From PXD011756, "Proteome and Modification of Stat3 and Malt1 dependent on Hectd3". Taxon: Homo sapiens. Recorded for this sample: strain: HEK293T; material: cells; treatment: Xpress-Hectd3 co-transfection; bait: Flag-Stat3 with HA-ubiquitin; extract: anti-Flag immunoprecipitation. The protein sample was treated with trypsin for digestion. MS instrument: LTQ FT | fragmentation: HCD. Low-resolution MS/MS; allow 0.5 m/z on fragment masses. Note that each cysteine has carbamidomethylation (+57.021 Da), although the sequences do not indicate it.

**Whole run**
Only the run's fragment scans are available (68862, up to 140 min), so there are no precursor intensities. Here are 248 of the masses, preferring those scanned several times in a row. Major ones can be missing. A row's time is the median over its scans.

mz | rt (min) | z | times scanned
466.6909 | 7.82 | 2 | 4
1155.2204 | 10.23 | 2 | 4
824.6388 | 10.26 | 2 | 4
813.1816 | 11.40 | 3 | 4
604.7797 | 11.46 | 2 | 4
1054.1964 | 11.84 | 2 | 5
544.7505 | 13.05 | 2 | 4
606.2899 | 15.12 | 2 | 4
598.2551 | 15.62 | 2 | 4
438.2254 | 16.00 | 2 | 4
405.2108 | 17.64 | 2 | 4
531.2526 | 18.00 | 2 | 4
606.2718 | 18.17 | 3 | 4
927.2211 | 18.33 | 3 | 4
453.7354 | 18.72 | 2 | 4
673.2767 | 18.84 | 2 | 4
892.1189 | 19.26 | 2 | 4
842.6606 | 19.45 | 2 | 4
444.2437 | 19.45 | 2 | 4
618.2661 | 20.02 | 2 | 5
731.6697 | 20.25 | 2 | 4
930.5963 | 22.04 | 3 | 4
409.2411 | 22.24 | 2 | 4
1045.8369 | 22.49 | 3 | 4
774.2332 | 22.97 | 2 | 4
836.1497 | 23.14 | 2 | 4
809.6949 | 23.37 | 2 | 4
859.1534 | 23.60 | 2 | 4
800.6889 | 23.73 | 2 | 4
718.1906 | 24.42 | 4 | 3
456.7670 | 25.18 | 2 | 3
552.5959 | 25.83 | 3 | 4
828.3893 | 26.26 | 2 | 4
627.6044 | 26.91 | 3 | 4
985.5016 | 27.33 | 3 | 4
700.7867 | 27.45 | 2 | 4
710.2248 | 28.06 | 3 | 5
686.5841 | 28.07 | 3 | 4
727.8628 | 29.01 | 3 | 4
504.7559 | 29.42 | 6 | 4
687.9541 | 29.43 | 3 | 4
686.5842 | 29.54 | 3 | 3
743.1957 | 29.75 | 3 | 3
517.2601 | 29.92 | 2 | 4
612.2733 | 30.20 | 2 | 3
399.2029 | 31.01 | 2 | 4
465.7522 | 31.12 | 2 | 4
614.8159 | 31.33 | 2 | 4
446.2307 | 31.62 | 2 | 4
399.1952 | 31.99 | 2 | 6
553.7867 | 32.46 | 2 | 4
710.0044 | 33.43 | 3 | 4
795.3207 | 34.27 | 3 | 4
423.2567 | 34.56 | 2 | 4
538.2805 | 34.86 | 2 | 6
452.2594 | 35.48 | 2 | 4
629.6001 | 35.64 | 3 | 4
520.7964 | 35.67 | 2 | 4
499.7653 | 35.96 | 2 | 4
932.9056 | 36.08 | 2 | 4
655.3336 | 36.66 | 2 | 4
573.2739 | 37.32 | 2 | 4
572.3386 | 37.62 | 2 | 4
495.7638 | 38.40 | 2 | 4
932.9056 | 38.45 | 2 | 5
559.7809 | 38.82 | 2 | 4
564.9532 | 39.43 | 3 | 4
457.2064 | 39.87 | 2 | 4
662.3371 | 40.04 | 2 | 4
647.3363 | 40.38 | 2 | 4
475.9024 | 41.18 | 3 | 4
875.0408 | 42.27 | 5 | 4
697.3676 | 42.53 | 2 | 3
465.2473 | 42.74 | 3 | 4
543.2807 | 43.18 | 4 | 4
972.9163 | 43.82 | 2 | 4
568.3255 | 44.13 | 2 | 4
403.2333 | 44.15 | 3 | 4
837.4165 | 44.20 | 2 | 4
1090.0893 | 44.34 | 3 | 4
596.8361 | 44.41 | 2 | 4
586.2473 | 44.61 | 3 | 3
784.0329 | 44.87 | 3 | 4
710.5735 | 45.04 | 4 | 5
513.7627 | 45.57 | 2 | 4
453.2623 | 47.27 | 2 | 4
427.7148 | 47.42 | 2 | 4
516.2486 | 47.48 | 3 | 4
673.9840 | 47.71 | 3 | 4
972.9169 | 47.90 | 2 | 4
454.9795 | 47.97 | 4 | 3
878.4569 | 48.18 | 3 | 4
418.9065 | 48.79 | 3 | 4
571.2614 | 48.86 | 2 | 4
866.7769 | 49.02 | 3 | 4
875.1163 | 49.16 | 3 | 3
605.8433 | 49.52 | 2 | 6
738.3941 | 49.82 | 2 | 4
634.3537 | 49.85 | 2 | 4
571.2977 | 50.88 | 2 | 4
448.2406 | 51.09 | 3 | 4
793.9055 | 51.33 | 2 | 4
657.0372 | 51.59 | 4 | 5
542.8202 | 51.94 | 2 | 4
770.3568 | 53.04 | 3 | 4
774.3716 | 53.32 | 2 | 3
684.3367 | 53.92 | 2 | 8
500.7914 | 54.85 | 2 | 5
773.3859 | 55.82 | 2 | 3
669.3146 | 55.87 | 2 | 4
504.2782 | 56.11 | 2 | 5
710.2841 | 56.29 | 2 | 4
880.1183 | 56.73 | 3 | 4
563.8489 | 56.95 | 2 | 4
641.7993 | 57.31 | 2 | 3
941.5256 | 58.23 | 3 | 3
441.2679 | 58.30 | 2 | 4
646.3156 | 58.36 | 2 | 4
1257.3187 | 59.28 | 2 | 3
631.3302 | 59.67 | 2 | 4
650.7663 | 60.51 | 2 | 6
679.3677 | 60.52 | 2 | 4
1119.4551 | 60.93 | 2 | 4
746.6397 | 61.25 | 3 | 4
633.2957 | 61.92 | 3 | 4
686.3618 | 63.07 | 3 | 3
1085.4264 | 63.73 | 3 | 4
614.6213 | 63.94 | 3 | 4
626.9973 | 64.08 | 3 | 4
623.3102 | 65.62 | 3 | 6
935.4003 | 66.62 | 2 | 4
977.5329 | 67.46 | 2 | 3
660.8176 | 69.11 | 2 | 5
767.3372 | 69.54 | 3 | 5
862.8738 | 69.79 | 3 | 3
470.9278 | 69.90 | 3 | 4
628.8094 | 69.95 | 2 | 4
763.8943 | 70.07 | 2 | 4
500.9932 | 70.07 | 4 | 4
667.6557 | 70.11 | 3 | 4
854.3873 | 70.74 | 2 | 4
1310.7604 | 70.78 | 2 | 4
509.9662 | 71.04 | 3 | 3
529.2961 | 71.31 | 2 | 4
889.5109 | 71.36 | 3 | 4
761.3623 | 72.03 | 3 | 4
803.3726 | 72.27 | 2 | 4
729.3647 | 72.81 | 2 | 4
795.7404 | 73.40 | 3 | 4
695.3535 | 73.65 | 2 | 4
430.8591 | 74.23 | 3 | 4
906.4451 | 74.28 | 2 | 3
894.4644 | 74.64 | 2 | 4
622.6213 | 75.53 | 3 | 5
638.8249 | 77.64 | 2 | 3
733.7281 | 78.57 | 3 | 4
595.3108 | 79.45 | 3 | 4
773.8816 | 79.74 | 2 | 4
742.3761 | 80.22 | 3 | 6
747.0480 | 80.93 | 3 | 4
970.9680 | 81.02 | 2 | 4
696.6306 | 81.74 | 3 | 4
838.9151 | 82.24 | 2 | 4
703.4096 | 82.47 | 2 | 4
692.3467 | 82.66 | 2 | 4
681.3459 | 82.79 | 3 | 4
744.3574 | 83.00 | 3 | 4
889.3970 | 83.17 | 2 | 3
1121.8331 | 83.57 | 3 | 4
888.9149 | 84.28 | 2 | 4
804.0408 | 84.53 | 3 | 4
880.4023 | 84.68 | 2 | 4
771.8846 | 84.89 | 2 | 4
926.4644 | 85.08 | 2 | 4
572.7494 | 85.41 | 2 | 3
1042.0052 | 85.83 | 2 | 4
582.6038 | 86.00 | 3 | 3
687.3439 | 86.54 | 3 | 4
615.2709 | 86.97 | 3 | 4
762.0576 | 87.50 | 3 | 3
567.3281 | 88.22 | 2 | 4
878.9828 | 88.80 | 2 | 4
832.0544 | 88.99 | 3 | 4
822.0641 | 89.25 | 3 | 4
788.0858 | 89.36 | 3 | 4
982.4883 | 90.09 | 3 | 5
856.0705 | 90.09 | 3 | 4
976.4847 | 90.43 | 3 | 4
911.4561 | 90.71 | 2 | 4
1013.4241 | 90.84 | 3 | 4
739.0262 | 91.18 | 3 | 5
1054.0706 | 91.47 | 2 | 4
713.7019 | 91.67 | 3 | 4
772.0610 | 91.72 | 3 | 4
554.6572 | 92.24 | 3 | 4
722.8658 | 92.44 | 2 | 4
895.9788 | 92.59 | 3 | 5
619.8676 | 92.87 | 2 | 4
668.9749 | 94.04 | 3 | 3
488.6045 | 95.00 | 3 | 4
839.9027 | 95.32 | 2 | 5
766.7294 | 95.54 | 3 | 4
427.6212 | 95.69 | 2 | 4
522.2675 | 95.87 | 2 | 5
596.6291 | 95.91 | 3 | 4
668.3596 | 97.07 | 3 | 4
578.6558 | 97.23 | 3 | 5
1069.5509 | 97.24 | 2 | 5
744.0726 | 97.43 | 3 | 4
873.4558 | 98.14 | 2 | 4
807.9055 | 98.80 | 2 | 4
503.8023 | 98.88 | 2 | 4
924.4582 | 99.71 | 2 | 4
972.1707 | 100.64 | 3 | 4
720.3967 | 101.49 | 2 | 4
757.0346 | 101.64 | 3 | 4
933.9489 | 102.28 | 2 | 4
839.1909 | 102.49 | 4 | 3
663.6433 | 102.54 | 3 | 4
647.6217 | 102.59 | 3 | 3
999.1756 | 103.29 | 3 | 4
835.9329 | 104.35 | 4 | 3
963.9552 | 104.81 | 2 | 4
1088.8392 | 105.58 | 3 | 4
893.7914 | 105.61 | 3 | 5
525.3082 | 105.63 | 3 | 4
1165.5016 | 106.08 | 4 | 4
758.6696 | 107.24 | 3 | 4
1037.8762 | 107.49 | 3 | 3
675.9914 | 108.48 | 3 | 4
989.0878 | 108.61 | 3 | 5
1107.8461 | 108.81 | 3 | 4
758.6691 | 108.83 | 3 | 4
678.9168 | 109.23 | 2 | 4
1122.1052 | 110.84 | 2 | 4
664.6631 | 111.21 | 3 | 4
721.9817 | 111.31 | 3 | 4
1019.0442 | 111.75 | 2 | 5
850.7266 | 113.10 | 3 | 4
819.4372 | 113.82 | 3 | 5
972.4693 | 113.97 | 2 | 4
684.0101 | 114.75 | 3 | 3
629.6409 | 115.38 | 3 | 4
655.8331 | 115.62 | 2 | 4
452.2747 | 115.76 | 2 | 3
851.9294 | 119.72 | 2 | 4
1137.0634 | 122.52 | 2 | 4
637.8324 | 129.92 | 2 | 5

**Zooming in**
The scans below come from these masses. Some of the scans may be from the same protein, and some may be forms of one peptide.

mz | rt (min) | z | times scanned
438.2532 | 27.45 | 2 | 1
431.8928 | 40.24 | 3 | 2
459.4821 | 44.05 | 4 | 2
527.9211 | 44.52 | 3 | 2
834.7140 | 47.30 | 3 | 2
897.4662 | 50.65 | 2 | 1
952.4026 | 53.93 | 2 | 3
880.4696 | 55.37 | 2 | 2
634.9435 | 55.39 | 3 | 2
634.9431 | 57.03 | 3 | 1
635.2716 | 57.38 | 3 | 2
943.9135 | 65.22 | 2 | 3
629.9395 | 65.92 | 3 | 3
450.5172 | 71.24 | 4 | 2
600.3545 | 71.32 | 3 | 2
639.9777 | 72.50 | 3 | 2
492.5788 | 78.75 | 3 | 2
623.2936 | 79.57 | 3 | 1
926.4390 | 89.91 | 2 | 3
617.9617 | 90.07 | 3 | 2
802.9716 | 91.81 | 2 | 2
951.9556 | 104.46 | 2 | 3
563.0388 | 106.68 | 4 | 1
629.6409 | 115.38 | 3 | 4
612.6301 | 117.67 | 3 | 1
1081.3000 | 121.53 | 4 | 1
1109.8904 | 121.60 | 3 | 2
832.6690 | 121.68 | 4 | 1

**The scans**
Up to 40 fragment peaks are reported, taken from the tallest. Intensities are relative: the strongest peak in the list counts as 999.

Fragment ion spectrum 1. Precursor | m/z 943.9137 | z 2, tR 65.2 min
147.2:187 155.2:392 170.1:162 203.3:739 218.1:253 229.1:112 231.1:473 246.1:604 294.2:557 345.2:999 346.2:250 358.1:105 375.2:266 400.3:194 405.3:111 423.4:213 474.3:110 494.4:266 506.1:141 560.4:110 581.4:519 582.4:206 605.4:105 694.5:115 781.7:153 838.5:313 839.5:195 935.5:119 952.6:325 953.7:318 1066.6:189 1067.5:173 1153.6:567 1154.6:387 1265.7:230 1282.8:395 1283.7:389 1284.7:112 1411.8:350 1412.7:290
Peptide call: VMNMEESNNGSLSAEFK, 99%
From: Signal transducer and activator of transcription 3 (STAT3, P40763)
Assignments: y1 147.2, a2 203.3, b2 231.1, y2 294.2, b3 345.2, y3-H2O 405.3, y3 423.4, y4 494.4, y5 581.4, y5 iso1 582.4, b5 605.4, y6 694.5, y7 781.7, y8 838.5, y8 iso1 839.5, y9 952.6, y10 1066.6, y11 1153.6, y11 iso1 1154.6, y12-NH3 1265.7, y12 1282.8, y12 iso1 1283.7, y13 1411.8, y13 iso1 1412.7

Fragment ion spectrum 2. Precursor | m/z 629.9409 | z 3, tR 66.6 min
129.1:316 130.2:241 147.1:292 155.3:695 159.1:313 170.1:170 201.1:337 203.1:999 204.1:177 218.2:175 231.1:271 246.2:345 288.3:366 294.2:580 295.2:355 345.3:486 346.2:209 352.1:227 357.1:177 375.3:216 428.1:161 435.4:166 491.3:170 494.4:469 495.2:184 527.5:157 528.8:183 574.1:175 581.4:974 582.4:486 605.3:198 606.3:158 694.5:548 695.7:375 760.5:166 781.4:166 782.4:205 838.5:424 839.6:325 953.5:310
Relative to scan 1, this peptide measures about 0.99 Da heavier. The peaks in common include scan 1's b5, y1, y2, y4, y5, y6, y7 and y8.
Peptide call: VMNMEESNN[Deamidated]GSLSAEFK, 90%
From: Signal transducer and activator of transcription 3 (STAT3, P40763)
Assignments: y1-H2O 129.1, y1 147.1, a2 203.1, b2 231.1, y2 294.2, b3 345.3, y4 494.4, y4 iso1 495.2, y5 581.4, y5 iso1 582.4, b5 605.3, y6 694.5, y7 781.4, y8 838.5, y9 953.5

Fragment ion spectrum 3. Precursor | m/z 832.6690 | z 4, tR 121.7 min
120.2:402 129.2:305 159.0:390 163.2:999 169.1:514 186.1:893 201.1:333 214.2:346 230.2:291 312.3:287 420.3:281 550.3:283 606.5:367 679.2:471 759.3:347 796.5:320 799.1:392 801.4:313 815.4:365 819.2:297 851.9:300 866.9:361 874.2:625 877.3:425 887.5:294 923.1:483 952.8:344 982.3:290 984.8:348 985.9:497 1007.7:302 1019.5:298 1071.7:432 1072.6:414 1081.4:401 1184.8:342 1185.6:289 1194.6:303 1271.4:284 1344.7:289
Peptide call: NVNFFTKPPIGTWDQVAEVLSWQFSSTTK, 60%
From: Signal transducer and activator of transcription 3 (STAT3, P40763), if the peptide is right
Assignments: Imm-F 120.2, y1-H2O 129.2, Imm-W 159.0, a2 186.1, b2 214.2, y2-H2O 230.2, b16++ 923.1, y8 984.8, y9 1071.7, y10 1184.8, y10 iso1 1185.6, y24-H2O++ 1344.7

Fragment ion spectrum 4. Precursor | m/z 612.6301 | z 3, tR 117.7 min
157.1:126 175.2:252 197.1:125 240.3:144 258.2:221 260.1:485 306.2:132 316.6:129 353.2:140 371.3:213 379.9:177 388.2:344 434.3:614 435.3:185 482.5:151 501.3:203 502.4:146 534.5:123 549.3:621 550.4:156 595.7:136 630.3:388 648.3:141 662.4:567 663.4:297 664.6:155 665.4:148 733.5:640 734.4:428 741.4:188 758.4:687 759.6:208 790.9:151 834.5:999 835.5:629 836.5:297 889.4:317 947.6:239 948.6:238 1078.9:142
Peptide call: MQQLEQMLTALDQMR, 99%
From: Signal transducer and activator of transcription 3 (STAT3, P40763)
Assignments: y1-H2O 157.1, y1 175.2, b2 260.1, y2 306.2, b6++ 379.9, b3 388.2, y3 434.3, y3 iso1 435.3, b4 501.3, y4 549.3, y4 iso1 550.4, b5 630.3, y5 662.4, y5 iso1 663.4, y6 733.5, b6-NH3 741.4, b6 758.4, b6 iso1 759.6, y7 834.5, y7 iso1 835.5, b7 889.4, y8 947.6

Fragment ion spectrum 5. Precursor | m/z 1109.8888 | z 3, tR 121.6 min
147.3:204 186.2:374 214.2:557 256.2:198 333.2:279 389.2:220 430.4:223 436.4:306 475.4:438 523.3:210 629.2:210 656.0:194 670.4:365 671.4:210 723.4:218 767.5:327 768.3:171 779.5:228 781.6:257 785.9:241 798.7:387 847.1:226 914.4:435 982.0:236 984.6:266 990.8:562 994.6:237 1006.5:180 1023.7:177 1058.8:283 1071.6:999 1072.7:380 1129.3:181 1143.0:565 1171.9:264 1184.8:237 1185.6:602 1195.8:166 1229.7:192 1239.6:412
Peptide call: NVNFFTKPPIGTWDQVAEVLSWQFSSTTK, 90%
From: Signal transducer and activator of transcription 3 (STAT3, P40763)
Assignments: y1 147.3, a2 186.2, b2 214.2, y4 436.4, b4 475.4, y5 523.3, y6 670.4, y6 iso1 671.4, b6 723.4, y7-NH3 781.6, y7 798.7, y15-H2O++ 847.1, y8 984.6, y17++ 1006.5, y9 1071.6, b20++ 1129.3, y10 1184.8, y22++ 1239.6

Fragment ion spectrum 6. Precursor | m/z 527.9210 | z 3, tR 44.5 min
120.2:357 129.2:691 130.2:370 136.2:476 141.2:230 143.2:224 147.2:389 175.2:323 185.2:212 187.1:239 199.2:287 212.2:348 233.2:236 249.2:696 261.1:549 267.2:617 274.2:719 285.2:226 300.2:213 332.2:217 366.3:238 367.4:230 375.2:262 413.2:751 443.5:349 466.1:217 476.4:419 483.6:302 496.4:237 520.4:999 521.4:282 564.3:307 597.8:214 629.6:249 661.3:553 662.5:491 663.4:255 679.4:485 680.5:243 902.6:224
Peptide call: EHPEADPGSAAPYLK, 99%
From: Signal transducer and activator of transcription 3 (STAT3, P40763)
Assignments: y1-H2O 129.2, Imm-Y 136.2, y1 147.2, y3++ 212.2, b2-H2O 249.2, b2 267.2, y7-H2O++ 366.3, y7++ 375.2, b10++ 496.4, y4 520.4, y4 iso1 521.4, b5 564.3, y6 662.5, y6 iso1 663.4, b6 679.4, b6 iso1 680.5

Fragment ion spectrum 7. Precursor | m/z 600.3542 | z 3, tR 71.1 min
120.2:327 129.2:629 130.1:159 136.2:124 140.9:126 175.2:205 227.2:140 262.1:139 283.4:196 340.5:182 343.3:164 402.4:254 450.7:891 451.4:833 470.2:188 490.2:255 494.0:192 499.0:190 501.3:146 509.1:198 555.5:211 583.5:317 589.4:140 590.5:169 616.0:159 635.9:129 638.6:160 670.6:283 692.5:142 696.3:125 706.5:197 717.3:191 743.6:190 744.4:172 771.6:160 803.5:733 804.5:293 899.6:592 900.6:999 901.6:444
Peptide call: ERAILSTKPPGTFLLR, 99%
From: Signal transducer and activator of transcription 3 (STAT3, P40763)
Assignments: Imm-F 120.2, y1 175.2, y7++ 402.4, y8++ or b8++ 450.7, b4 470.2, b9++ 499.0, b5 583.5, y6 706.5, b7 771.6, y7 803.5, y7 iso1 804.5, b8 899.6, y8 900.6, y8 iso1 901.6

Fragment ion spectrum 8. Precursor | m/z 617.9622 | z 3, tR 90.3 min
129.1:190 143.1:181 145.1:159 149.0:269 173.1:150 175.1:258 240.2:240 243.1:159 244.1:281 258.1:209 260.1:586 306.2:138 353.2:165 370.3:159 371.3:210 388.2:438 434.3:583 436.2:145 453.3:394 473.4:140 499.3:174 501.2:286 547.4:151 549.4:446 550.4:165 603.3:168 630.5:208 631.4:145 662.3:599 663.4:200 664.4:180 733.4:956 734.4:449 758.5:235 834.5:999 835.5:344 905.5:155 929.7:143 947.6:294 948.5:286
Against scan 4, the neutral mass is about 16.00 Da heavier. The peaks in common include scan 4's y1, y2, y3, y4, y5, y6, y7 and y8. Shifted by that mass: that scan's b7 to 905.5.
Peptide call: MQQLEQM[Oxidation]LTALDQMR, 99%
From: Signal transducer and activator of transcription 3 (STAT3, P40763)
Assignments: y1 175.1, b2-NH3 243.1, b2 260.1, y2 306.2, b3 388.2, y3 434.3, b7++ 453.3, b4 501.2, y4 549.4, y4 iso1 550.4, y5 662.3, y5 iso1 663.4, y6 733.4, y6 iso1 734.4, y7 834.5, y7 iso1 835.5, b7 905.5, y8 947.6

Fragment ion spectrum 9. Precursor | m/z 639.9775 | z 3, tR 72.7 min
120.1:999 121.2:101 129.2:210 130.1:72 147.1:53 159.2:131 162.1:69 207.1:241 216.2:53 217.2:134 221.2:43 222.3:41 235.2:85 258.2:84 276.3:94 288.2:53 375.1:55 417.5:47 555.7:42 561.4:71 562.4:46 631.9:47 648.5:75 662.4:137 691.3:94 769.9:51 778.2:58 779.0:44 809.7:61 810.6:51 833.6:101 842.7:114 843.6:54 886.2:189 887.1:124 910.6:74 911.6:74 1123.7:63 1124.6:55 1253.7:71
Peptide call: FSESSKEGGVTFTWVEK, 99%
From: Signal transducer and activator of transcription 3 (STAT3, P40763)
Assignments: Imm-F 120.1, y1-H2O 129.2, y1 147.1, Imm-W 159.2, a2 207.1, b2-H2O 217.2, b2 235.2, y2-H2O 258.2, y2 276.3, y4 561.4, b6-H2O 648.5, y5 662.4, y12++ 691.3, y14++ 778.2, y15-H2O++ 833.6, y15++ 842.7, y16++ 886.2, y7 910.6, y10 1123.7, y10 iso1 1124.6

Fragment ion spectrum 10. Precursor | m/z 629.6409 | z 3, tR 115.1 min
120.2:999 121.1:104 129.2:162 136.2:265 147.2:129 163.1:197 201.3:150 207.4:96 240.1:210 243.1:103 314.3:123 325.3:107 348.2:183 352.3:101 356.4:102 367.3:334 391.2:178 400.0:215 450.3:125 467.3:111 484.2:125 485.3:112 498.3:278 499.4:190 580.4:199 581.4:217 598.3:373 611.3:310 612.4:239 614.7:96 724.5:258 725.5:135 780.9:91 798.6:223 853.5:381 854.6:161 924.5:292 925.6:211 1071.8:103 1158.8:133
Peptide call: QQLNNMSFAEIIMGYK, 99%
From: Signal transducer and activator of transcription 3 (STAT3, P40763)
Assignments: Imm-F 120.2, y1-H2O or b2++ 129.2, Imm-Y 136.2, y1 147.2, b2-NH3 240.1, b3-H2O 352.3, y3 367.3, b4-NH3 467.3, b4 484.2, y4 498.3, b5 598.3, y5 611.3, y6 724.5, y6 iso1 725.5, y7 853.5, y7 iso1 854.6, y8 924.5, y8 iso1 925.6, y10 1158.8

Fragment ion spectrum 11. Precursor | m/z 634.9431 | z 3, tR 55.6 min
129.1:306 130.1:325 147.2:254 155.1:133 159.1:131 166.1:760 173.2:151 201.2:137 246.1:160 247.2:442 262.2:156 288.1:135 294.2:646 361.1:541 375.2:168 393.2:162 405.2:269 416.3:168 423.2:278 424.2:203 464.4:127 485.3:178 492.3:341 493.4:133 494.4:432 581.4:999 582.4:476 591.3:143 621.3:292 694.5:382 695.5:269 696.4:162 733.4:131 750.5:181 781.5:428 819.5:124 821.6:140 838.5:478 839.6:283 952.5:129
Compared with scan 1, this peptide measures about 15.99 Da heavier. Shared peaks include that scan's y2, y3, y4, y5, y6, y7, y8 and y9. Shifted by that mass: that scan's b2 to 247.2, b3 to 361.1, b5 to 621.3.
Peptide call: VM[Oxidation]NMEESNNGSLSAEFK, 95%
From: Signal transducer and activator of transcription 3 (STAT3, P40763)
Assignments: y1-H2O 129.1, y1-NH3 130.1, y1 147.2, b2 247.2, y2 294.2, b3 361.1, y3-H2O 405.2, y3 423.2, b4 492.3, b4 iso1 493.4, y4 494.4, y5 581.4, y5 iso1 582.4, b5 621.3, y6 694.5, b6 750.5, y7 781.5, y8 838.5, y8 iso1 839.6, y9 952.5

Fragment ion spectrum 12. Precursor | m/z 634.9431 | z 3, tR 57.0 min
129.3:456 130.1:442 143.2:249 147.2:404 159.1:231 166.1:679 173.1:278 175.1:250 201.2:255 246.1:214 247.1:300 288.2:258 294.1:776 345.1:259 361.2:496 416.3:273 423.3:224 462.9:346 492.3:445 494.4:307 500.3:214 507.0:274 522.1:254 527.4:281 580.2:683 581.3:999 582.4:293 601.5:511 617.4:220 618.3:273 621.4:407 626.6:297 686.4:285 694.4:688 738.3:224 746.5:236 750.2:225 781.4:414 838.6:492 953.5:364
The same precursor as scan 11. Recurring here: scan 11's y1, y2, y3, y4, y5, y6, y7 and y8.
Peptide call: VM[Oxidation]NMEESNNGSLSAEFK, 80% / VMNM[Oxidation]EESNNGSLSAEFK, 20%
From: Signal transducer and activator of transcription 3 (STAT3, P40763)
Assignments, assuming the first: y1 147.2, b2 247.1, y2 294.1, b3 361.2, y3 423.3, b4 492.3, y4 494.4, y5 581.3, y5 iso1 582.4, b5 621.4, y6 694.4, b6 750.2, y7 781.4, y8 838.6

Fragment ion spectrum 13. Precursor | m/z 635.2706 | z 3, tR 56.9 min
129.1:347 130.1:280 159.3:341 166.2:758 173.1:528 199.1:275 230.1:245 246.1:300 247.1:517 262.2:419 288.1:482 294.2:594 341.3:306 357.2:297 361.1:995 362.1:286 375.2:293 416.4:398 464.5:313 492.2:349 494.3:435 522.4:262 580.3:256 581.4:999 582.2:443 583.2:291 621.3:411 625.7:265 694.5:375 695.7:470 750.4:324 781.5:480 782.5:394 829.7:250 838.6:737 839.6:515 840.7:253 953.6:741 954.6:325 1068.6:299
Against scan 11, the neutral mass is about 0.98 Da heavier. Recurring here: that scan's b5, b6, y2, y4, y5, y6, y7 and y8.
Peptide call: VM[Oxidation]NMEESNN[Deamidated]GSLSAEFK, 95%
From: Signal transducer and activator of transcription 3 (STAT3, P40763)
Assignments: y1-H2O 129.1, b2-NH3 230.1, b2 247.1, y2 294.2, b3 361.1, b3 iso1 362.1, b4 492.2, y4 494.3, y5 581.4, y5 iso1 582.2, b5 621.3, y6 694.5, b6 750.4, y7 781.5, y15++ 829.7, y8 838.6, y8 iso1 839.6, y9 953.6, y9 iso1 954.6

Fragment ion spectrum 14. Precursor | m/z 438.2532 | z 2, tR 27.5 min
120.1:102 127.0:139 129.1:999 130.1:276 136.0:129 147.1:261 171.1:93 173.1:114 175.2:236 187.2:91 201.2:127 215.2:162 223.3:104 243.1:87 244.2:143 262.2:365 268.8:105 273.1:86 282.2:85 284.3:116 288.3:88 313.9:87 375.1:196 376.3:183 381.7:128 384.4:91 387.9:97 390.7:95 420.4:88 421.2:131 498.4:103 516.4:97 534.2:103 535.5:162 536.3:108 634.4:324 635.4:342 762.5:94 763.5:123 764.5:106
Peptide call: IKVCIDK, 99%
From: Signal transducer and activator of transcription 3 (STAT3, P40763)
Assignments: y1-H2O 129.1, y1 147.1, y2-H2O 244.2, y2 262.2, y3 375.1, y6++ 381.7, y4 535.5, y5 634.4, y6 762.5

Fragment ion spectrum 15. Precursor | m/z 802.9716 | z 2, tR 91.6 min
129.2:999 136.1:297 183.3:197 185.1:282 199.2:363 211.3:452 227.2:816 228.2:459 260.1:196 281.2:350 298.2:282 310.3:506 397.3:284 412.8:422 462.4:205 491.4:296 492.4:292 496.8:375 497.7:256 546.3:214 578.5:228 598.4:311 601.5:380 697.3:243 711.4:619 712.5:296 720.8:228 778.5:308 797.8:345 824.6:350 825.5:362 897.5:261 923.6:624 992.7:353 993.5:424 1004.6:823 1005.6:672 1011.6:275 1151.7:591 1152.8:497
Peptide call: LLVKFPELNYQLK, 90%
From: Signal transducer and activator of transcription 3 (STAT3, P40763)
Assignments: y1-H2O 129.2, Imm-Y 136.1, a2 199.2, b2 227.2, y2 260.1, a3 298.2, b5 601.5, y6 778.5, b8-NH3 923.6, y8 1004.6, y8 iso1 1005.6, y9 1151.7, y9 iso1 1152.8

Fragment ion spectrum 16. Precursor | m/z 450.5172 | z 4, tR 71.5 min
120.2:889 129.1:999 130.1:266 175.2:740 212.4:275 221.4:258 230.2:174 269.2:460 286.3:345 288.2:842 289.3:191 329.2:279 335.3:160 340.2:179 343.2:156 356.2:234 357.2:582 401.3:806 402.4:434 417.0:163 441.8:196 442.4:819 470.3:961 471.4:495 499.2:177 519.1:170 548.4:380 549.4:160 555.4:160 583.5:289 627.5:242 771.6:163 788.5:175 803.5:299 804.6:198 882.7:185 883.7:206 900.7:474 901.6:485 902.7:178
The same neutral mass as scan 7, at another charge and at about the same time. The peaks in common include that scan's b4, b5, b7, y1, y7 and y8.
Peptide call: ERAILSTKPPGTFLLR, 99%
From: Signal transducer and activator of transcription 3 (STAT3, P40763)
Assignments: Imm-F 120.2, y1 175.2, b2-NH3 269.2, b2 286.3, y2 288.2, a3 329.2, b3-NH3 340.2, b3 357.2, y3 401.3, b4 470.3, y4 548.4, y4 iso1 549.4, a5 555.4, b5 583.5, b7 771.6, y7 803.5, y7 iso1 804.6, y8 900.7

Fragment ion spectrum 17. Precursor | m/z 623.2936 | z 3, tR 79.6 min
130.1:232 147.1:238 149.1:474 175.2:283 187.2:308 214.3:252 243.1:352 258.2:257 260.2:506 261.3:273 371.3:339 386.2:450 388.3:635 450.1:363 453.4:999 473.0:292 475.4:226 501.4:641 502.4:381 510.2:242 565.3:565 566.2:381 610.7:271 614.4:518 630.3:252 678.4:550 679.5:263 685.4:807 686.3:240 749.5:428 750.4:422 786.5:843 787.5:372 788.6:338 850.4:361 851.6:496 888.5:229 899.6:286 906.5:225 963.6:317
Against scan 8, this peptide measures about 15.99 Da heavier. The peaks in common include that scan's b2, b3, b4, b7++ and y1. Moved by the same mass: scan 8's y4 to 565.3, y5 to 678.4, y6 to 749.5, y7 to 850.4, y8 to 963.6.
Peptide call: MQQLEQM[Oxidation]LTALDQM[Oxidation]R, 99%
From: Signal transducer and activator of transcription 3 (STAT3, P40763)
Assignments: y1 175.2, b2-NH3 243.1, b2 260.2, b3 388.3, b7++ 453.4, b4 501.4, b8++ 510.2, y4 565.3, b5 630.3, y5 678.4, y5 iso1 679.5, y6 749.5, y7 850.4, y8 963.6

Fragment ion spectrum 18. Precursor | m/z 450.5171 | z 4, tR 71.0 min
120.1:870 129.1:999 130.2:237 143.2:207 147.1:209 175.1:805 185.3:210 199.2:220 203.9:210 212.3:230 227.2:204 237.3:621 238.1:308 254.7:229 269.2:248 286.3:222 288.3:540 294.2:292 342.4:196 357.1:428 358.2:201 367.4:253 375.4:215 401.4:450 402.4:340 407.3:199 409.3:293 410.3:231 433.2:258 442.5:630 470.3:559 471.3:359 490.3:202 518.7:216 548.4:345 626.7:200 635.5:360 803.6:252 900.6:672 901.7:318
The same precursor as scan 16. Shared peaks include that scan's b3, b4, y1, y2, y3, y4, y7 and y8.
Peptide call: ERAILSTKPPGTFLLR, 99%
From: Signal transducer and activator of transcription 3 (STAT3, P40763)
Assignments: Imm-F 120.1, y1 175.1, b2-NH3 269.2, b2 286.3, y2 288.3, b3 357.1, y3 401.4, b4 470.3, y4 548.4, b12++ 626.7, y7 803.6, y8 900.6, y8 iso1 901.7

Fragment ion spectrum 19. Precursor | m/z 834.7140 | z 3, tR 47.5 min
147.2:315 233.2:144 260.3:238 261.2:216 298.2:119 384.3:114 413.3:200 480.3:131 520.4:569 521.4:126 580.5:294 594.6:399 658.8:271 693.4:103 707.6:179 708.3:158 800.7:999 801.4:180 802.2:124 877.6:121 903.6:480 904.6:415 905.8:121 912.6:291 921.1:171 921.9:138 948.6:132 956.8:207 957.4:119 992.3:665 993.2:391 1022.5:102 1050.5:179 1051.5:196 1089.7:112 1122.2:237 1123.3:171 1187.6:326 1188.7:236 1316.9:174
Against scan 6, this peptide measures about 920.38 Da heavier. Recurring here: scan 6's y1 and y4. Moved by the same mass, divided by the ion's charge: scan 6's b2 to 1187.6 (b9 here), b10++ to 956.8 (b17++ here).
Peptide call: YCRPESQEHPEADPGSAAPYLK, 99%
From: Signal transducer and activator of transcription 3 (STAT3, P40763)
Assignments: y1 147.2, y2 260.3, b3 480.3, y4 520.4, y4 iso1 521.4, b9++ 594.6, y13++ 658.8, b11++ 707.6, b13++ 800.7, b15++ 877.6, y9 903.6, b16++ 921.1, b17++ 956.8, b18++ 992.3, a8 1022.5, b8 1050.5, y11 1089.7, b20++ 1122.2, b9 1187.6, b9 iso1 1188.7

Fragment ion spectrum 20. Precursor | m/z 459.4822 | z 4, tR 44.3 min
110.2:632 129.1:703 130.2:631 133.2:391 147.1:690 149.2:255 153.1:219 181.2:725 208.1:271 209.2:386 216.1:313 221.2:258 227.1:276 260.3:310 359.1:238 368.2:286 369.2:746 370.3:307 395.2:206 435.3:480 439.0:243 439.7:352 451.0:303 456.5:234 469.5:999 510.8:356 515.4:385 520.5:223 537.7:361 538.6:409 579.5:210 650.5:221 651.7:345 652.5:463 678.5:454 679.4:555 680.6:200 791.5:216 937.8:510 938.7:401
Peptide call: QPCM[Oxidation]PMHPDRPLVIK, 55% / QPCMPM[Oxidation]HPDRPLVIK, 35%
From: Signal transducer and activator of transcription 3 (STAT3, P40763)
Assignments, assuming the first: Imm-H 110.2, y1-H2O 129.1, y1 147.1, b2-H2O 208.1, y2 260.3, y9+++ or y3 359.1, b3-H2O 368.2, y11+++ 435.3, y8++ 469.5, y9++ or y13+++ 537.7, y8 937.8

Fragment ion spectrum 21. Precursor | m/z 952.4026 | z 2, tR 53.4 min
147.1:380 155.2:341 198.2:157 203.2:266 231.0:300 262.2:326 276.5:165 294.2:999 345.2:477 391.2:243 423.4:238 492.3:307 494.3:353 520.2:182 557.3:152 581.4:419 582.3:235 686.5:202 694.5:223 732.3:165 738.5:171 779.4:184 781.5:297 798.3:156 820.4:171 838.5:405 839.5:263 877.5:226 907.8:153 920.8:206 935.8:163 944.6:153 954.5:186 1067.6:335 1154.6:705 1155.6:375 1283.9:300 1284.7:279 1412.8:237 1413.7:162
Same neutral mass as scan 13, at another charge, but 3 min earlier. Recurring here: scan 13's b4, y2, y4, y5, y6, y7 and y8.
Peptide call: VM[Oxidation]NMEESNN[Deamidated]GSLSAEFK, 85% / VM[Oxidation]NMEESN[Deamidated]NGSLSAEFK, 10%
From: Signal transducer and activator of transcription 3 (STAT3, P40763)
Assignments, assuming the first: y1 147.1, y2 294.2, y3 423.4, b4 492.3, y4 494.3, y5 581.4, y6 694.5, b6-H2O 732.3, y7 781.5, b7-NH3 820.4, y8 838.5, y8 iso1 839.5, y10 1067.6, y11 1154.6, y11 iso1 1155.6, y12 1283.9, y12 iso1 1284.7, y13 1412.8, y13 iso1 1413.7

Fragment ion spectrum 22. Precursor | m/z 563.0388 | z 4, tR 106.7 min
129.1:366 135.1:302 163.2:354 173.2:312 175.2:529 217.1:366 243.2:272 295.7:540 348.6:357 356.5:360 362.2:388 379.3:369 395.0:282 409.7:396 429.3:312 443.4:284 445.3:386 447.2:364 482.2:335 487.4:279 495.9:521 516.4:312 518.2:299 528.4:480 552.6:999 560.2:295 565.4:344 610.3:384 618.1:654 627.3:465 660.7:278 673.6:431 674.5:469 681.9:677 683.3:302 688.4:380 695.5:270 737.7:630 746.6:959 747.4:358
Peptide call: QKMQQLEQMLTALDQMRR at M+1, 99%
From: Signal transducer and activator of transcription 3 (STAT3, P40763)
Assignments: b2++ 129.1, y1 175.2, b6++ 379.3, b4 516.4, y9++ 552.6, y10++ 618.1, y11++ 681.9, y12++ 746.6

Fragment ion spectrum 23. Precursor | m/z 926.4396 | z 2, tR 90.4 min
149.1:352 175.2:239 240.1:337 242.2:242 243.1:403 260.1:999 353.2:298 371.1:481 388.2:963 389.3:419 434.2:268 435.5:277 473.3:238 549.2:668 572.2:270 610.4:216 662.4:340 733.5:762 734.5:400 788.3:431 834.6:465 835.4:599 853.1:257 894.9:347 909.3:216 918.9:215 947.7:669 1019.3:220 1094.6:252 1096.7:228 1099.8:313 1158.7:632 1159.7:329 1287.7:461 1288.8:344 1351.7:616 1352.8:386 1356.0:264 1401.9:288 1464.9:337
The same neutral mass as scan 8, at another charge and at about the same time. Shared peaks include scan 8's b3, y1, y3, y4, y5, y6, y7 and y8.
Peptide call: MQQLEQM[Oxidation]LTALDQMR, 99%
From: Signal transducer and activator of transcription 3 (STAT3, P40763)
Assignments: y1 175.2, b2-H2O 242.2, b2-NH3 243.1, b2 260.1, b3-NH3 371.1, b3 388.2, y3 434.2, a4 473.3, y4 549.2, y5 662.4, y6 733.5, y6 iso1 734.5, y7 834.6, y8 947.7, y9 1094.6, y11 1351.7, y11 iso1 1352.8, b12-NH3 1401.9, y12 1464.9

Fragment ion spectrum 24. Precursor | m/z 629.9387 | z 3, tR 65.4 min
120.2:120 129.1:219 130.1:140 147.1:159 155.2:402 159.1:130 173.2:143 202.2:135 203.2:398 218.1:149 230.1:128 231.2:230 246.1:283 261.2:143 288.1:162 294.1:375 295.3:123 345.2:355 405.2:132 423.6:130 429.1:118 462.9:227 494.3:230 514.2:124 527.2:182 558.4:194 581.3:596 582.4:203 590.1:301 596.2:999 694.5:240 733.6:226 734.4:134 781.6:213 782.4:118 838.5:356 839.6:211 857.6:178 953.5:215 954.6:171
The same precursor as scan 2. The peaks in common include that scan's y1, y2, y4, y5, y6, y7, y8 and y9.
Peptide call: VMNMEESNN[Deamidated]GSLSAEFK, 90%
From: Signal transducer and activator of transcription 3 (STAT3, P40763)
Assignments: Imm-F 120.2, y1-H2O 129.1, y1 147.1, b3++ 173.2, a2 203.2, b2 231.2, y2 294.1, b3 345.2, y3-H2O 405.2, y4 494.3, y5 581.3, y5 iso1 582.4, y6 694.5, b14++ 733.6, y7 781.6, y8 838.5, y8 iso1 839.6, y9 953.5

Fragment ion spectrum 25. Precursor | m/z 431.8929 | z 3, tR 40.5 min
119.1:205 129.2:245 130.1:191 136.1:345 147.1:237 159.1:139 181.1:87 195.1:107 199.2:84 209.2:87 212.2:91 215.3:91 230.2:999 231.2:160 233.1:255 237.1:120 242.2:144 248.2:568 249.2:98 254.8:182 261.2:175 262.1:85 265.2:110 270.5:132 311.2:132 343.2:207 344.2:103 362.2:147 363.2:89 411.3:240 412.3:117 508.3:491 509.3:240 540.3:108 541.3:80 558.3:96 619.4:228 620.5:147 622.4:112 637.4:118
Peptide call: TQIQSVEPYTK, 99%
From: Signal transducer and activator of transcription 3 (STAT3, P40763)
Assignments: y1-H2O 129.2, Imm-Y 136.1, y1 147.1, b2 230.2, y2 248.2, y4++ 254.8, b3 343.2, y3 411.3, y4 508.3, b5-H2O 540.3, b5 558.3, y5 637.4

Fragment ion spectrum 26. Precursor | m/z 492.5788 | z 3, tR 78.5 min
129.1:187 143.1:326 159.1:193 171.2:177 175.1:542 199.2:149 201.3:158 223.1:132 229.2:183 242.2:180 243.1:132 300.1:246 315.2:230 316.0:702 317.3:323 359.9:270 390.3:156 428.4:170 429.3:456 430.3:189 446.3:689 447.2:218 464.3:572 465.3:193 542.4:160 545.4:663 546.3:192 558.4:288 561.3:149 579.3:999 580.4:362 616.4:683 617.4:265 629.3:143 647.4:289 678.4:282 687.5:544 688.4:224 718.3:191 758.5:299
Peptide call: CSGIASAAAAAVEAAR, 99%
From: Nicotinate-nucleotide pyrophosphorylase [carboxylating] (QPRT, Q15274)
Assignments: y1 175.1, y2-NH3 229.2, y3 317.3, b8++ 359.9, a4 390.3, y4-NH3 429.3, y4 446.3, y4 iso1 447.2, y5 545.4, y5 iso1 546.3, b6-H2O 558.4, y6 616.4, y6 iso1 617.4, b7-H2O 629.3, b7 647.4, y7 687.5, y7 iso1 688.4, b8 718.3, y8 758.5

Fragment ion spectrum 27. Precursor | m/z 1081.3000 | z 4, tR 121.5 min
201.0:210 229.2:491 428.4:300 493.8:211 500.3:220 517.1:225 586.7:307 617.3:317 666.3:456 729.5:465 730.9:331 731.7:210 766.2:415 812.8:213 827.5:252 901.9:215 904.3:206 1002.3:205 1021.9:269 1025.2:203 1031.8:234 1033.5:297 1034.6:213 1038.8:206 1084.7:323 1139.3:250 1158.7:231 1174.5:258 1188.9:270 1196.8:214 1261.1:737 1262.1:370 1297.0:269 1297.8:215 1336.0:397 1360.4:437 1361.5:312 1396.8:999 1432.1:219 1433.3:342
Peptide call: VEVECSSLQEAVQAAEAGADLVLLDNFKPEELHPTATVLK at M+1, 60% / VEVECSSLQEAVQAAEAGADLVLLDN[Deamidated]FKPEELHPTATVLK, 15%
From: Nicotinate-nucleotide pyrophosphorylase [carboxylating] (QPRT, Q15274), if the peptide is right
Assignments, assuming the first: a2 201.0, b2 229.2, b9++ 517.1, b5 617.3, y7 729.5, b8 904.3, y18++ 1033.5, y20++ 1139.3, y21++ 1196.8, y23++ 1261.1, y25++ 1360.4, y27++ 1432.1

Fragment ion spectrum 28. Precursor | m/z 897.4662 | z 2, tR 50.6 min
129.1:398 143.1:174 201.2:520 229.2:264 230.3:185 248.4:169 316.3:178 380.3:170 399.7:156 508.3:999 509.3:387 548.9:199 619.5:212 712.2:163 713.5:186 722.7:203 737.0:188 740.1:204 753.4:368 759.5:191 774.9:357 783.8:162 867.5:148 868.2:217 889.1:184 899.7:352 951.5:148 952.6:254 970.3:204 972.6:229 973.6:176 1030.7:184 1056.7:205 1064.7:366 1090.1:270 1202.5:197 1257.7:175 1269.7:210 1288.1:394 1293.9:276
Peptide call: DISGKTQIQSVEPYTK, 90%
From: Signal transducer and activator of transcription 3 (STAT3, P40763)
Assignments: y1-H2O 129.1, a2 201.2, b2 229.2, y2 248.4, b3 316.3, y4 508.3, y4 iso1 509.3, y5-H2O 619.5, b7-NH3 713.5, y13++ 740.1, y14++ 783.8, y8 951.5, a10 1030.7, y9 1064.7, b12-NH3 1269.7, y11 1293.9

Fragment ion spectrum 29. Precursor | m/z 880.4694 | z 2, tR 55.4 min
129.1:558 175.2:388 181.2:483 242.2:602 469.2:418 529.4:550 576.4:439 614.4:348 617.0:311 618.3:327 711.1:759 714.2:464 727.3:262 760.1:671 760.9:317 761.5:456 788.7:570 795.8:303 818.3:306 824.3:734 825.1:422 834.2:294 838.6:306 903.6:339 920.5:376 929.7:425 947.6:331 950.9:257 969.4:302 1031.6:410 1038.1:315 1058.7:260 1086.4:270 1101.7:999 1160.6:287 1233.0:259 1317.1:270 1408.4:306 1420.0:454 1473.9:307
Peptide call: IKVCIDKDSGDVAALR, 99%
From: Signal transducer and activator of transcription 3 (STAT3, P40763)
Assignments: y1 175.2, b2 242.2, y5 529.4, b5 614.4, y14++ 760.1, y8 788.7, y15++ 824.3, y9 903.6, y10 1031.6

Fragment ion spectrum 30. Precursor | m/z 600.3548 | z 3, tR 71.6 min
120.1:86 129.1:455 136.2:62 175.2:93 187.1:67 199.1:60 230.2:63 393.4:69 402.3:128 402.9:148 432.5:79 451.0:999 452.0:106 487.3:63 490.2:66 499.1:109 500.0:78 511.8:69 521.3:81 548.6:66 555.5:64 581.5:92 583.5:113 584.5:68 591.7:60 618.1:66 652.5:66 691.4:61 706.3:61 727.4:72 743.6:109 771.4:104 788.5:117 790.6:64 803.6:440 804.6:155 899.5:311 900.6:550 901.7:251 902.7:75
Same precursor as scan 7. Recurring here: scan 7's b7, b8, b9++, y1, y6, y7, y7++ and y8.
Peptide call: ERAILSTKPPGTFLLR, 90%
From: Signal transducer and activator of transcription 3 (STAT3, P40763)
Assignments: Imm-F 120.1, y1 175.2, y7++ 402.3, y8++ 451.0, b9++ 499.1, a5 555.5, b5 583.5, b6-H2O 652.5, y6 706.3, a7 743.6, b7 771.4, y7 803.6, y7 iso1 804.6, b8 899.5, y8 900.6, y8 iso1 901.7

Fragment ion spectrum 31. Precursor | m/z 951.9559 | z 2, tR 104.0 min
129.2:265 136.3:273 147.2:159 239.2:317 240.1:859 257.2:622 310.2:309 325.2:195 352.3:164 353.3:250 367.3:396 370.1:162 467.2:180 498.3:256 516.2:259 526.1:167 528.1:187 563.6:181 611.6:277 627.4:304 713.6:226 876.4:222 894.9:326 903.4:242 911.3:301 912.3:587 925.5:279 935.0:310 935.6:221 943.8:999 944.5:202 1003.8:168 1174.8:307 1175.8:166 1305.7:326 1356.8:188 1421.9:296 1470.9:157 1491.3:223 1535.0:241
Compared with scan 10, this peptide measures about 16.00 Da heavier. Shared peaks include scan 10's y1, y3, y4 and y5.
Peptide call: QQLNNM[Oxidation]SFAEIIMGYK, 85% / QQLNNMSFAEIIM[Oxidation]GYK, 15%
From: Signal transducer and activator of transcription 3 (STAT3, P40763)
Assignments, assuming the first: y1-H2O 129.2, y1 147.2, b2-H2O 239.2, b2-NH3 240.1, b2 257.2, y2 310.2, b3-H2O 352.3, b3-NH3 353.3, y3 367.3, b3 370.1, b4-NH3 467.2, y4 498.3, y5 611.6, precursor-NH3++ 943.8, y11 1305.7

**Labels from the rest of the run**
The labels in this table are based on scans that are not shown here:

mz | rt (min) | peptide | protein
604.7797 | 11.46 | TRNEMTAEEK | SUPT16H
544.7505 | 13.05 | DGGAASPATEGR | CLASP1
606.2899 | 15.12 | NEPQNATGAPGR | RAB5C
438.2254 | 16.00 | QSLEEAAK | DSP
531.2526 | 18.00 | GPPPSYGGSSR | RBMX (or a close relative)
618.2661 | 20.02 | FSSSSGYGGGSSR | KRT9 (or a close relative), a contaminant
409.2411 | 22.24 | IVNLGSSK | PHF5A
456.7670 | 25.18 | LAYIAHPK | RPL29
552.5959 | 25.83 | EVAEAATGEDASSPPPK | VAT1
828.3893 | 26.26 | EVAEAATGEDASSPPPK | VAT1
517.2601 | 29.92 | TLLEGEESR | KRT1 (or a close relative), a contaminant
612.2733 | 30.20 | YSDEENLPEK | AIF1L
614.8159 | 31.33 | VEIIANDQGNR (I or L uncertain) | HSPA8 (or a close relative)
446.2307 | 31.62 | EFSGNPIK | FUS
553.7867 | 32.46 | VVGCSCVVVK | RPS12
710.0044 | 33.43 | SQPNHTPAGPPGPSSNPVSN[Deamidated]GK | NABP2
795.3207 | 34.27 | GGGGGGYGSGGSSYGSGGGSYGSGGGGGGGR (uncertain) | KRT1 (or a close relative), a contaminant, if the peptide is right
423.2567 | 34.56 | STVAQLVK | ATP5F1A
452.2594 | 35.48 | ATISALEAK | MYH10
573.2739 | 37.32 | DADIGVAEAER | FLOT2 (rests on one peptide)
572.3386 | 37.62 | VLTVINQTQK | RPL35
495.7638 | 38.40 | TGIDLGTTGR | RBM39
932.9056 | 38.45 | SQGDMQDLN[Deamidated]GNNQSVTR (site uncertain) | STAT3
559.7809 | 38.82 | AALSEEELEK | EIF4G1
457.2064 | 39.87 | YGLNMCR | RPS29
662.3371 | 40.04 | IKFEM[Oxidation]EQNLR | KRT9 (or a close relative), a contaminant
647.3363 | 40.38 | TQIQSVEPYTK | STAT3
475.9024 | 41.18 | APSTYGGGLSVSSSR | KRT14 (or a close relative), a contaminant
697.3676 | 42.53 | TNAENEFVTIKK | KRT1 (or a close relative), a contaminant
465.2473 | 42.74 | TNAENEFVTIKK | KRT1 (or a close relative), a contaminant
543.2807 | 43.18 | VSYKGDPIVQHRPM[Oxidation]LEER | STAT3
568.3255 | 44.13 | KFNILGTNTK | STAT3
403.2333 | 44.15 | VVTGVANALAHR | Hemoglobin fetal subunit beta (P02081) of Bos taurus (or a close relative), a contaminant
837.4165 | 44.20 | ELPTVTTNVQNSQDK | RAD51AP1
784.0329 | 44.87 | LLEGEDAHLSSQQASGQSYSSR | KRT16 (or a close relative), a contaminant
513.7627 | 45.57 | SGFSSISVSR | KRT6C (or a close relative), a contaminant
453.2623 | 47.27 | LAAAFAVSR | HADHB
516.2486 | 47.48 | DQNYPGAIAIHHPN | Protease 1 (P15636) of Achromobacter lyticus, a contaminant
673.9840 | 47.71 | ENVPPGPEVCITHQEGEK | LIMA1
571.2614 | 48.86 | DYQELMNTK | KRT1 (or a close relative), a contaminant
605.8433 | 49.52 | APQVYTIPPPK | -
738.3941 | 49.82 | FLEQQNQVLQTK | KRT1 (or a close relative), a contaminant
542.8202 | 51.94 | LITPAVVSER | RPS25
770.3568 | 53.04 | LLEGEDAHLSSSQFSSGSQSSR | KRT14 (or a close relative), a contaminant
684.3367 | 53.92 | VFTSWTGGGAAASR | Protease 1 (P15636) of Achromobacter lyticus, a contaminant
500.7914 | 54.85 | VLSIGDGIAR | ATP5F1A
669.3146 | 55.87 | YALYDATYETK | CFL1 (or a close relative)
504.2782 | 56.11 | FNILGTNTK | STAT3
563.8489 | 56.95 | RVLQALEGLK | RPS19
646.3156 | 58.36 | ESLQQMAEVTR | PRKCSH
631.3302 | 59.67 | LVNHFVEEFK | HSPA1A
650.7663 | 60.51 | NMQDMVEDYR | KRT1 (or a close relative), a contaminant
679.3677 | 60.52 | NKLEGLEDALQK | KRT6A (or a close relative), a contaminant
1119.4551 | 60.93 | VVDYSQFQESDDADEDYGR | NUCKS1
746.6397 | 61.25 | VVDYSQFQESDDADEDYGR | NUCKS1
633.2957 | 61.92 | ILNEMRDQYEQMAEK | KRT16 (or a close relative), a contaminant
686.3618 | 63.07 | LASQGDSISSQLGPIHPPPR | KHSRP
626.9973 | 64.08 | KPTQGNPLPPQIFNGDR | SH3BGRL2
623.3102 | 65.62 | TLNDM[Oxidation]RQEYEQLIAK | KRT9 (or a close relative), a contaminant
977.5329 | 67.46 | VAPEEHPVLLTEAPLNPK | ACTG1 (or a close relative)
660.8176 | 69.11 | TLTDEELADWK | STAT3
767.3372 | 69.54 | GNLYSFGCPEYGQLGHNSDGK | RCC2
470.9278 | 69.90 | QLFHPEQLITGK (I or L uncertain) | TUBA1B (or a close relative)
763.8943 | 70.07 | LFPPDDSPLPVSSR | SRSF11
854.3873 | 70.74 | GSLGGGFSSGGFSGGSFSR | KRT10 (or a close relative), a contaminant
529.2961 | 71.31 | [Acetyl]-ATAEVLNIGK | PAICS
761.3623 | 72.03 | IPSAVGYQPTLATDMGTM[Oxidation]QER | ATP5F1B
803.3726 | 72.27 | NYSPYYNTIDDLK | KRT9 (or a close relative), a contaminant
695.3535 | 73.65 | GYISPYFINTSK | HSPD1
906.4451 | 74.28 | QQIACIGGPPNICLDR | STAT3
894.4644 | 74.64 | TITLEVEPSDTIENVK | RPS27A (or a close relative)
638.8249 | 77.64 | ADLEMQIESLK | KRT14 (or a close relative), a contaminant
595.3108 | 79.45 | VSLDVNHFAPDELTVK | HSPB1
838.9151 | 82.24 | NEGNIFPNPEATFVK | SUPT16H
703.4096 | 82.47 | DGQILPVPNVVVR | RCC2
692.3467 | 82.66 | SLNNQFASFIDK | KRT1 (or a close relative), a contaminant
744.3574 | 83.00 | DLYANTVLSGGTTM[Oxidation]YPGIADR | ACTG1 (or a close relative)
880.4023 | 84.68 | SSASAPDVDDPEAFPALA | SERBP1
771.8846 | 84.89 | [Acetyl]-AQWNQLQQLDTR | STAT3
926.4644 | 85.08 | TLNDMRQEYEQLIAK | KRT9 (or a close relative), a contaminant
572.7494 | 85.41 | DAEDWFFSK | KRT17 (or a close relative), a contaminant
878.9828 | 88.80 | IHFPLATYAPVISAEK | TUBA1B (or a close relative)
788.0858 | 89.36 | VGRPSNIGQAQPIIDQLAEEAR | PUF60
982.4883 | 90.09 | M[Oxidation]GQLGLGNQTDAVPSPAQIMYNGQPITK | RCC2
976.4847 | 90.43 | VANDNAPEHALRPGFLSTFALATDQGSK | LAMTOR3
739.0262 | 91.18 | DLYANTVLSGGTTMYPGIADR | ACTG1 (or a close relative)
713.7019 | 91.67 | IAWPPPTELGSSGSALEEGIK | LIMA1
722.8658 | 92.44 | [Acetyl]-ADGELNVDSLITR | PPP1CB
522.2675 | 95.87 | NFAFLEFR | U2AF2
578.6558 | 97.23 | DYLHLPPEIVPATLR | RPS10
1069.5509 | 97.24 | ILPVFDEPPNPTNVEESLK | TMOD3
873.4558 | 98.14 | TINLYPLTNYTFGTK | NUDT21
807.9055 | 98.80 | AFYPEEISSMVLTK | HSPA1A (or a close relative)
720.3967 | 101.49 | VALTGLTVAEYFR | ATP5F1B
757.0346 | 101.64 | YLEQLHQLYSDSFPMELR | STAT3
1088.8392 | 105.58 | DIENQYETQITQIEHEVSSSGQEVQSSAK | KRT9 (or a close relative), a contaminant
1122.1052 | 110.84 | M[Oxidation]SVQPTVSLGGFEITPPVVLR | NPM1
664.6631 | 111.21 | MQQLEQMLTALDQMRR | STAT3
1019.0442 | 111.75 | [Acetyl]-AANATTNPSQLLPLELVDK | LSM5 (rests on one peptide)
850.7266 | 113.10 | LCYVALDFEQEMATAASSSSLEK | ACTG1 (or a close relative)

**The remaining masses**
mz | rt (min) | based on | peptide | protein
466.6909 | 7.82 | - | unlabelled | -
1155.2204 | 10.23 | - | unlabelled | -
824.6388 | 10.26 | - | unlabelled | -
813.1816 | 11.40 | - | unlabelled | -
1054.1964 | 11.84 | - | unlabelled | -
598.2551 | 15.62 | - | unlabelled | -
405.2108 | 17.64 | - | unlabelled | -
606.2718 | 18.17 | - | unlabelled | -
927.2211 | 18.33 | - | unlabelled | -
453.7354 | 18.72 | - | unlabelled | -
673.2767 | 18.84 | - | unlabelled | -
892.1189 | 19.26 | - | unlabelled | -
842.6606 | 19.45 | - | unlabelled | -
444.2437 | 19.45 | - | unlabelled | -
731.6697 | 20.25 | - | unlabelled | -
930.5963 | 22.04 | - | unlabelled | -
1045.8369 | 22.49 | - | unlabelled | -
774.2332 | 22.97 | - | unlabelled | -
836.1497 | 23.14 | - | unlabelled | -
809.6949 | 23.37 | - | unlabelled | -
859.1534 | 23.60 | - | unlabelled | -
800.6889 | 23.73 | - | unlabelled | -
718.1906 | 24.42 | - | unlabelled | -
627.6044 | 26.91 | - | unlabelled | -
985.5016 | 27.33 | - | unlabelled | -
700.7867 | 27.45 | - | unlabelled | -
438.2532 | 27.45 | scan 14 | IKVCIDK | STAT3
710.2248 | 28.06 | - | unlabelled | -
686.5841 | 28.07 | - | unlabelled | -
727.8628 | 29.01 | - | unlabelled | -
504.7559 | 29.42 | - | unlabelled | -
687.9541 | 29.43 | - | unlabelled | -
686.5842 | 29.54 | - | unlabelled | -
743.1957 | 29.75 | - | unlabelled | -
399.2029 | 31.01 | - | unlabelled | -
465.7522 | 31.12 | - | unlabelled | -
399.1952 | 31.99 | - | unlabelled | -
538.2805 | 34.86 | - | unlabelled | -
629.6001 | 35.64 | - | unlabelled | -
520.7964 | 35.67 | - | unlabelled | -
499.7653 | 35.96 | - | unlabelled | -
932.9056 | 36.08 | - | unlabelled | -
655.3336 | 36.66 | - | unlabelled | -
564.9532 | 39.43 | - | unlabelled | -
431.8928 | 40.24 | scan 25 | TQIQSVEPYTK | STAT3
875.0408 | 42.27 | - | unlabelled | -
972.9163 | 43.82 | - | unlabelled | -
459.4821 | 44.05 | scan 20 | QPCM[Oxidation]PMHPDRPLVIK (site uncertain) | STAT3
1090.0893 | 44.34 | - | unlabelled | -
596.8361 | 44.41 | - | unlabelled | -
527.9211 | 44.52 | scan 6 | EHPEADPGSAAPYLK | STAT3
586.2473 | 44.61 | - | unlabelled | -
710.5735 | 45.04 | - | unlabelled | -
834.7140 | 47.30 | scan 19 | YCRPESQEHPEADPGSAAPYLK | STAT3
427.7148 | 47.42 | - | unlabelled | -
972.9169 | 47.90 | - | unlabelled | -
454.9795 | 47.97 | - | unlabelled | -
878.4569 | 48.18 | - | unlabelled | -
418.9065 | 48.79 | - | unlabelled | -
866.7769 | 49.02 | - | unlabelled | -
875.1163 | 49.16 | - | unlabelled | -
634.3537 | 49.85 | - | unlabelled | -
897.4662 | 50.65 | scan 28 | DISGKTQIQSVEPYTK | STAT3
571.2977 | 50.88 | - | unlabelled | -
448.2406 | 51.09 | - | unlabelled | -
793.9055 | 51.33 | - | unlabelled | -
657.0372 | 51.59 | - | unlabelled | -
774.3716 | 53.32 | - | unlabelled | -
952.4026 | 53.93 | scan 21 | VM[Oxidation]NMEESNN[Deamidated]GSLSAEFK (site uncertain) | STAT3
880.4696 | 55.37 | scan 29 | IKVCIDKDSGDVAALR | STAT3
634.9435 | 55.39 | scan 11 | VM[Oxidation]NMEESNNGSLSAEFK | STAT3
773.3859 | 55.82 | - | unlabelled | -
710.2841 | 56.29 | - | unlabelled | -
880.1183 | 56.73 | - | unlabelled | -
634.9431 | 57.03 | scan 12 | VM[Oxidation]NMEESNNGSLSAEFK (site uncertain) | STAT3
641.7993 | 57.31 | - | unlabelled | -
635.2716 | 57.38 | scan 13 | VM[Oxidation]NMEESNN[Deamidated]GSLSAEFK | STAT3
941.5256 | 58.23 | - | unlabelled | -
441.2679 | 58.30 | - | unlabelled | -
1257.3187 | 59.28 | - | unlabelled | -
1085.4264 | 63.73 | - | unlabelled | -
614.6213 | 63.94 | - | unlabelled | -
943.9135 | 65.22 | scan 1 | VMNMEESNNGSLSAEFK | STAT3
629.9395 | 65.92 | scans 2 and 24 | VMNMEESNN[Deamidated]GSLSAEFK | STAT3
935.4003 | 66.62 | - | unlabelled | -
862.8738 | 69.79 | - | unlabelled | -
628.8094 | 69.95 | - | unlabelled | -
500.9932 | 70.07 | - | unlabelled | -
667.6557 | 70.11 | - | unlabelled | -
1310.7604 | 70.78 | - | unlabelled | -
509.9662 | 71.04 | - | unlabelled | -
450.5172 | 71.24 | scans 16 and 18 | ERAILSTKPPGTFLLR | STAT3
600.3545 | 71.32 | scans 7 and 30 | ERAILSTKPPGTFLLR | STAT3
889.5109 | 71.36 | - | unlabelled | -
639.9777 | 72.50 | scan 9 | FSESSKEGGVTFTWVEK | STAT3
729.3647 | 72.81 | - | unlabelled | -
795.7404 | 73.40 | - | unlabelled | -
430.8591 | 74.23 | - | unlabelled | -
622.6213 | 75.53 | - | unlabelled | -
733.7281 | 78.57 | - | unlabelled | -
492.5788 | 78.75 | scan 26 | CSGIASAAAAAVEAAR | QPRT
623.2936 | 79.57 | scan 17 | MQQLEQM[Oxidation]LTALDQM[Oxidation]R | STAT3
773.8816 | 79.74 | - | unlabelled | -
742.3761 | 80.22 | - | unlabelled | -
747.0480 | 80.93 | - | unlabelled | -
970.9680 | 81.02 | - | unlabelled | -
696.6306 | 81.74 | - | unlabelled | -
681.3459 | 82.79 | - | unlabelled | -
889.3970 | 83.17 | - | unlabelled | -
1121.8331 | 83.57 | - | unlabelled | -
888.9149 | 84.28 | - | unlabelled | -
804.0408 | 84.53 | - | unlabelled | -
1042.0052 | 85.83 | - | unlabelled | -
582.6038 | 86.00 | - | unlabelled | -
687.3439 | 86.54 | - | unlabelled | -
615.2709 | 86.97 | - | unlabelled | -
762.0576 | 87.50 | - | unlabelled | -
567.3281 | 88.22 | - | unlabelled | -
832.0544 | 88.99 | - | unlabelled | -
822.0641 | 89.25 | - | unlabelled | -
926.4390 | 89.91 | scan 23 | MQQLEQM[Oxidation]LTALDQMR | STAT3
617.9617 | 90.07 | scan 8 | MQQLEQM[Oxidation]LTALDQMR | STAT3
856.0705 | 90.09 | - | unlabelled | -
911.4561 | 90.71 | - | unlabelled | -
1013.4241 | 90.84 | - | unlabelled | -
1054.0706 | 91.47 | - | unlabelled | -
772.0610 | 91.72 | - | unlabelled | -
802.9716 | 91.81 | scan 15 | LLVKFPELNYQLK | STAT3
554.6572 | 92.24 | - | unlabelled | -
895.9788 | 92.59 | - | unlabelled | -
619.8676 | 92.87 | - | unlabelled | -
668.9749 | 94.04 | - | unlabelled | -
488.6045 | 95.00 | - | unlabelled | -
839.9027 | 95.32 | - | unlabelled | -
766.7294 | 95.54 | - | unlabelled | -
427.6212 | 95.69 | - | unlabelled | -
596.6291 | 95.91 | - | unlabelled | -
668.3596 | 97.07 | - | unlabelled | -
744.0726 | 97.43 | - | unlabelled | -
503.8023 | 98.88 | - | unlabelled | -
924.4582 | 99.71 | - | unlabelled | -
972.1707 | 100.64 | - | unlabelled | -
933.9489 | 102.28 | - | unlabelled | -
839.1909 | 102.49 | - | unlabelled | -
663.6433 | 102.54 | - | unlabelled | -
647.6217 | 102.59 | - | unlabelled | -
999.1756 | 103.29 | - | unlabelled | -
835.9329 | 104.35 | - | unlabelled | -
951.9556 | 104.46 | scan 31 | QQLNNM[Oxidation]SFAEIIMGYK (site uncertain) | STAT3
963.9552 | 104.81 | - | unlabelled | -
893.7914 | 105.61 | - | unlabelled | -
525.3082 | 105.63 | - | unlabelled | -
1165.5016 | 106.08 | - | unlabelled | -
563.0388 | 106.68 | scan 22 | QKMQQLEQMLTALDQMRR at M+1 | STAT3
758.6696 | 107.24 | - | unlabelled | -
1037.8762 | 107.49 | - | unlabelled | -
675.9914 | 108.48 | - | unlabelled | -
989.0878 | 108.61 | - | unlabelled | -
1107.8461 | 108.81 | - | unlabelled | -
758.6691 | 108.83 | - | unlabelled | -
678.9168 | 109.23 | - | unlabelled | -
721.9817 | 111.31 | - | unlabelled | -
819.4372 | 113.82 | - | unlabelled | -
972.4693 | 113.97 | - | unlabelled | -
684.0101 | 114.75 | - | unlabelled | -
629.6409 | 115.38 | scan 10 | QQLNNMSFAEIIMGYK | STAT3
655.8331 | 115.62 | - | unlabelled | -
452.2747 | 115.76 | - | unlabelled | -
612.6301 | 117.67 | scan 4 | MQQLEQMLTALDQMR | STAT3
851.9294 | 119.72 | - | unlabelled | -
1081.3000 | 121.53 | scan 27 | VEVECSSLQEAVQAAEAGADLVLLDNFKPEELHPTATVLK at M+1 (uncertain) | QPRT, if the peptide is right
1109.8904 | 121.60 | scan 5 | NVNFFTKPPIGTWDQVAEVLSWQFSSTTK | STAT3
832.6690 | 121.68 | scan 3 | NVNFFTKPPIGTWDQVAEVLSWQFSSTTK (uncertain) | STAT3, if the peptide is right
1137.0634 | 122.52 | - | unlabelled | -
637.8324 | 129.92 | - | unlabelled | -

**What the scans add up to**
- Scans 1, 2, 4, 5, 6, 7, 8, 9, 10, 11, 12, 13, 14, 15, 16, 17, 18, 19, 20, 21, 22, 23, 24, 25, 28, 29, 30 and 31: 15 peptides of Signal transducer and activator of transcription 3 (STAT3, P40763). These scans cover residues 198-215, 326-340, 351-379, 393-409, 489-517, 594-658 and 686-707 of its 770 residues. Scan 3 may belong here too.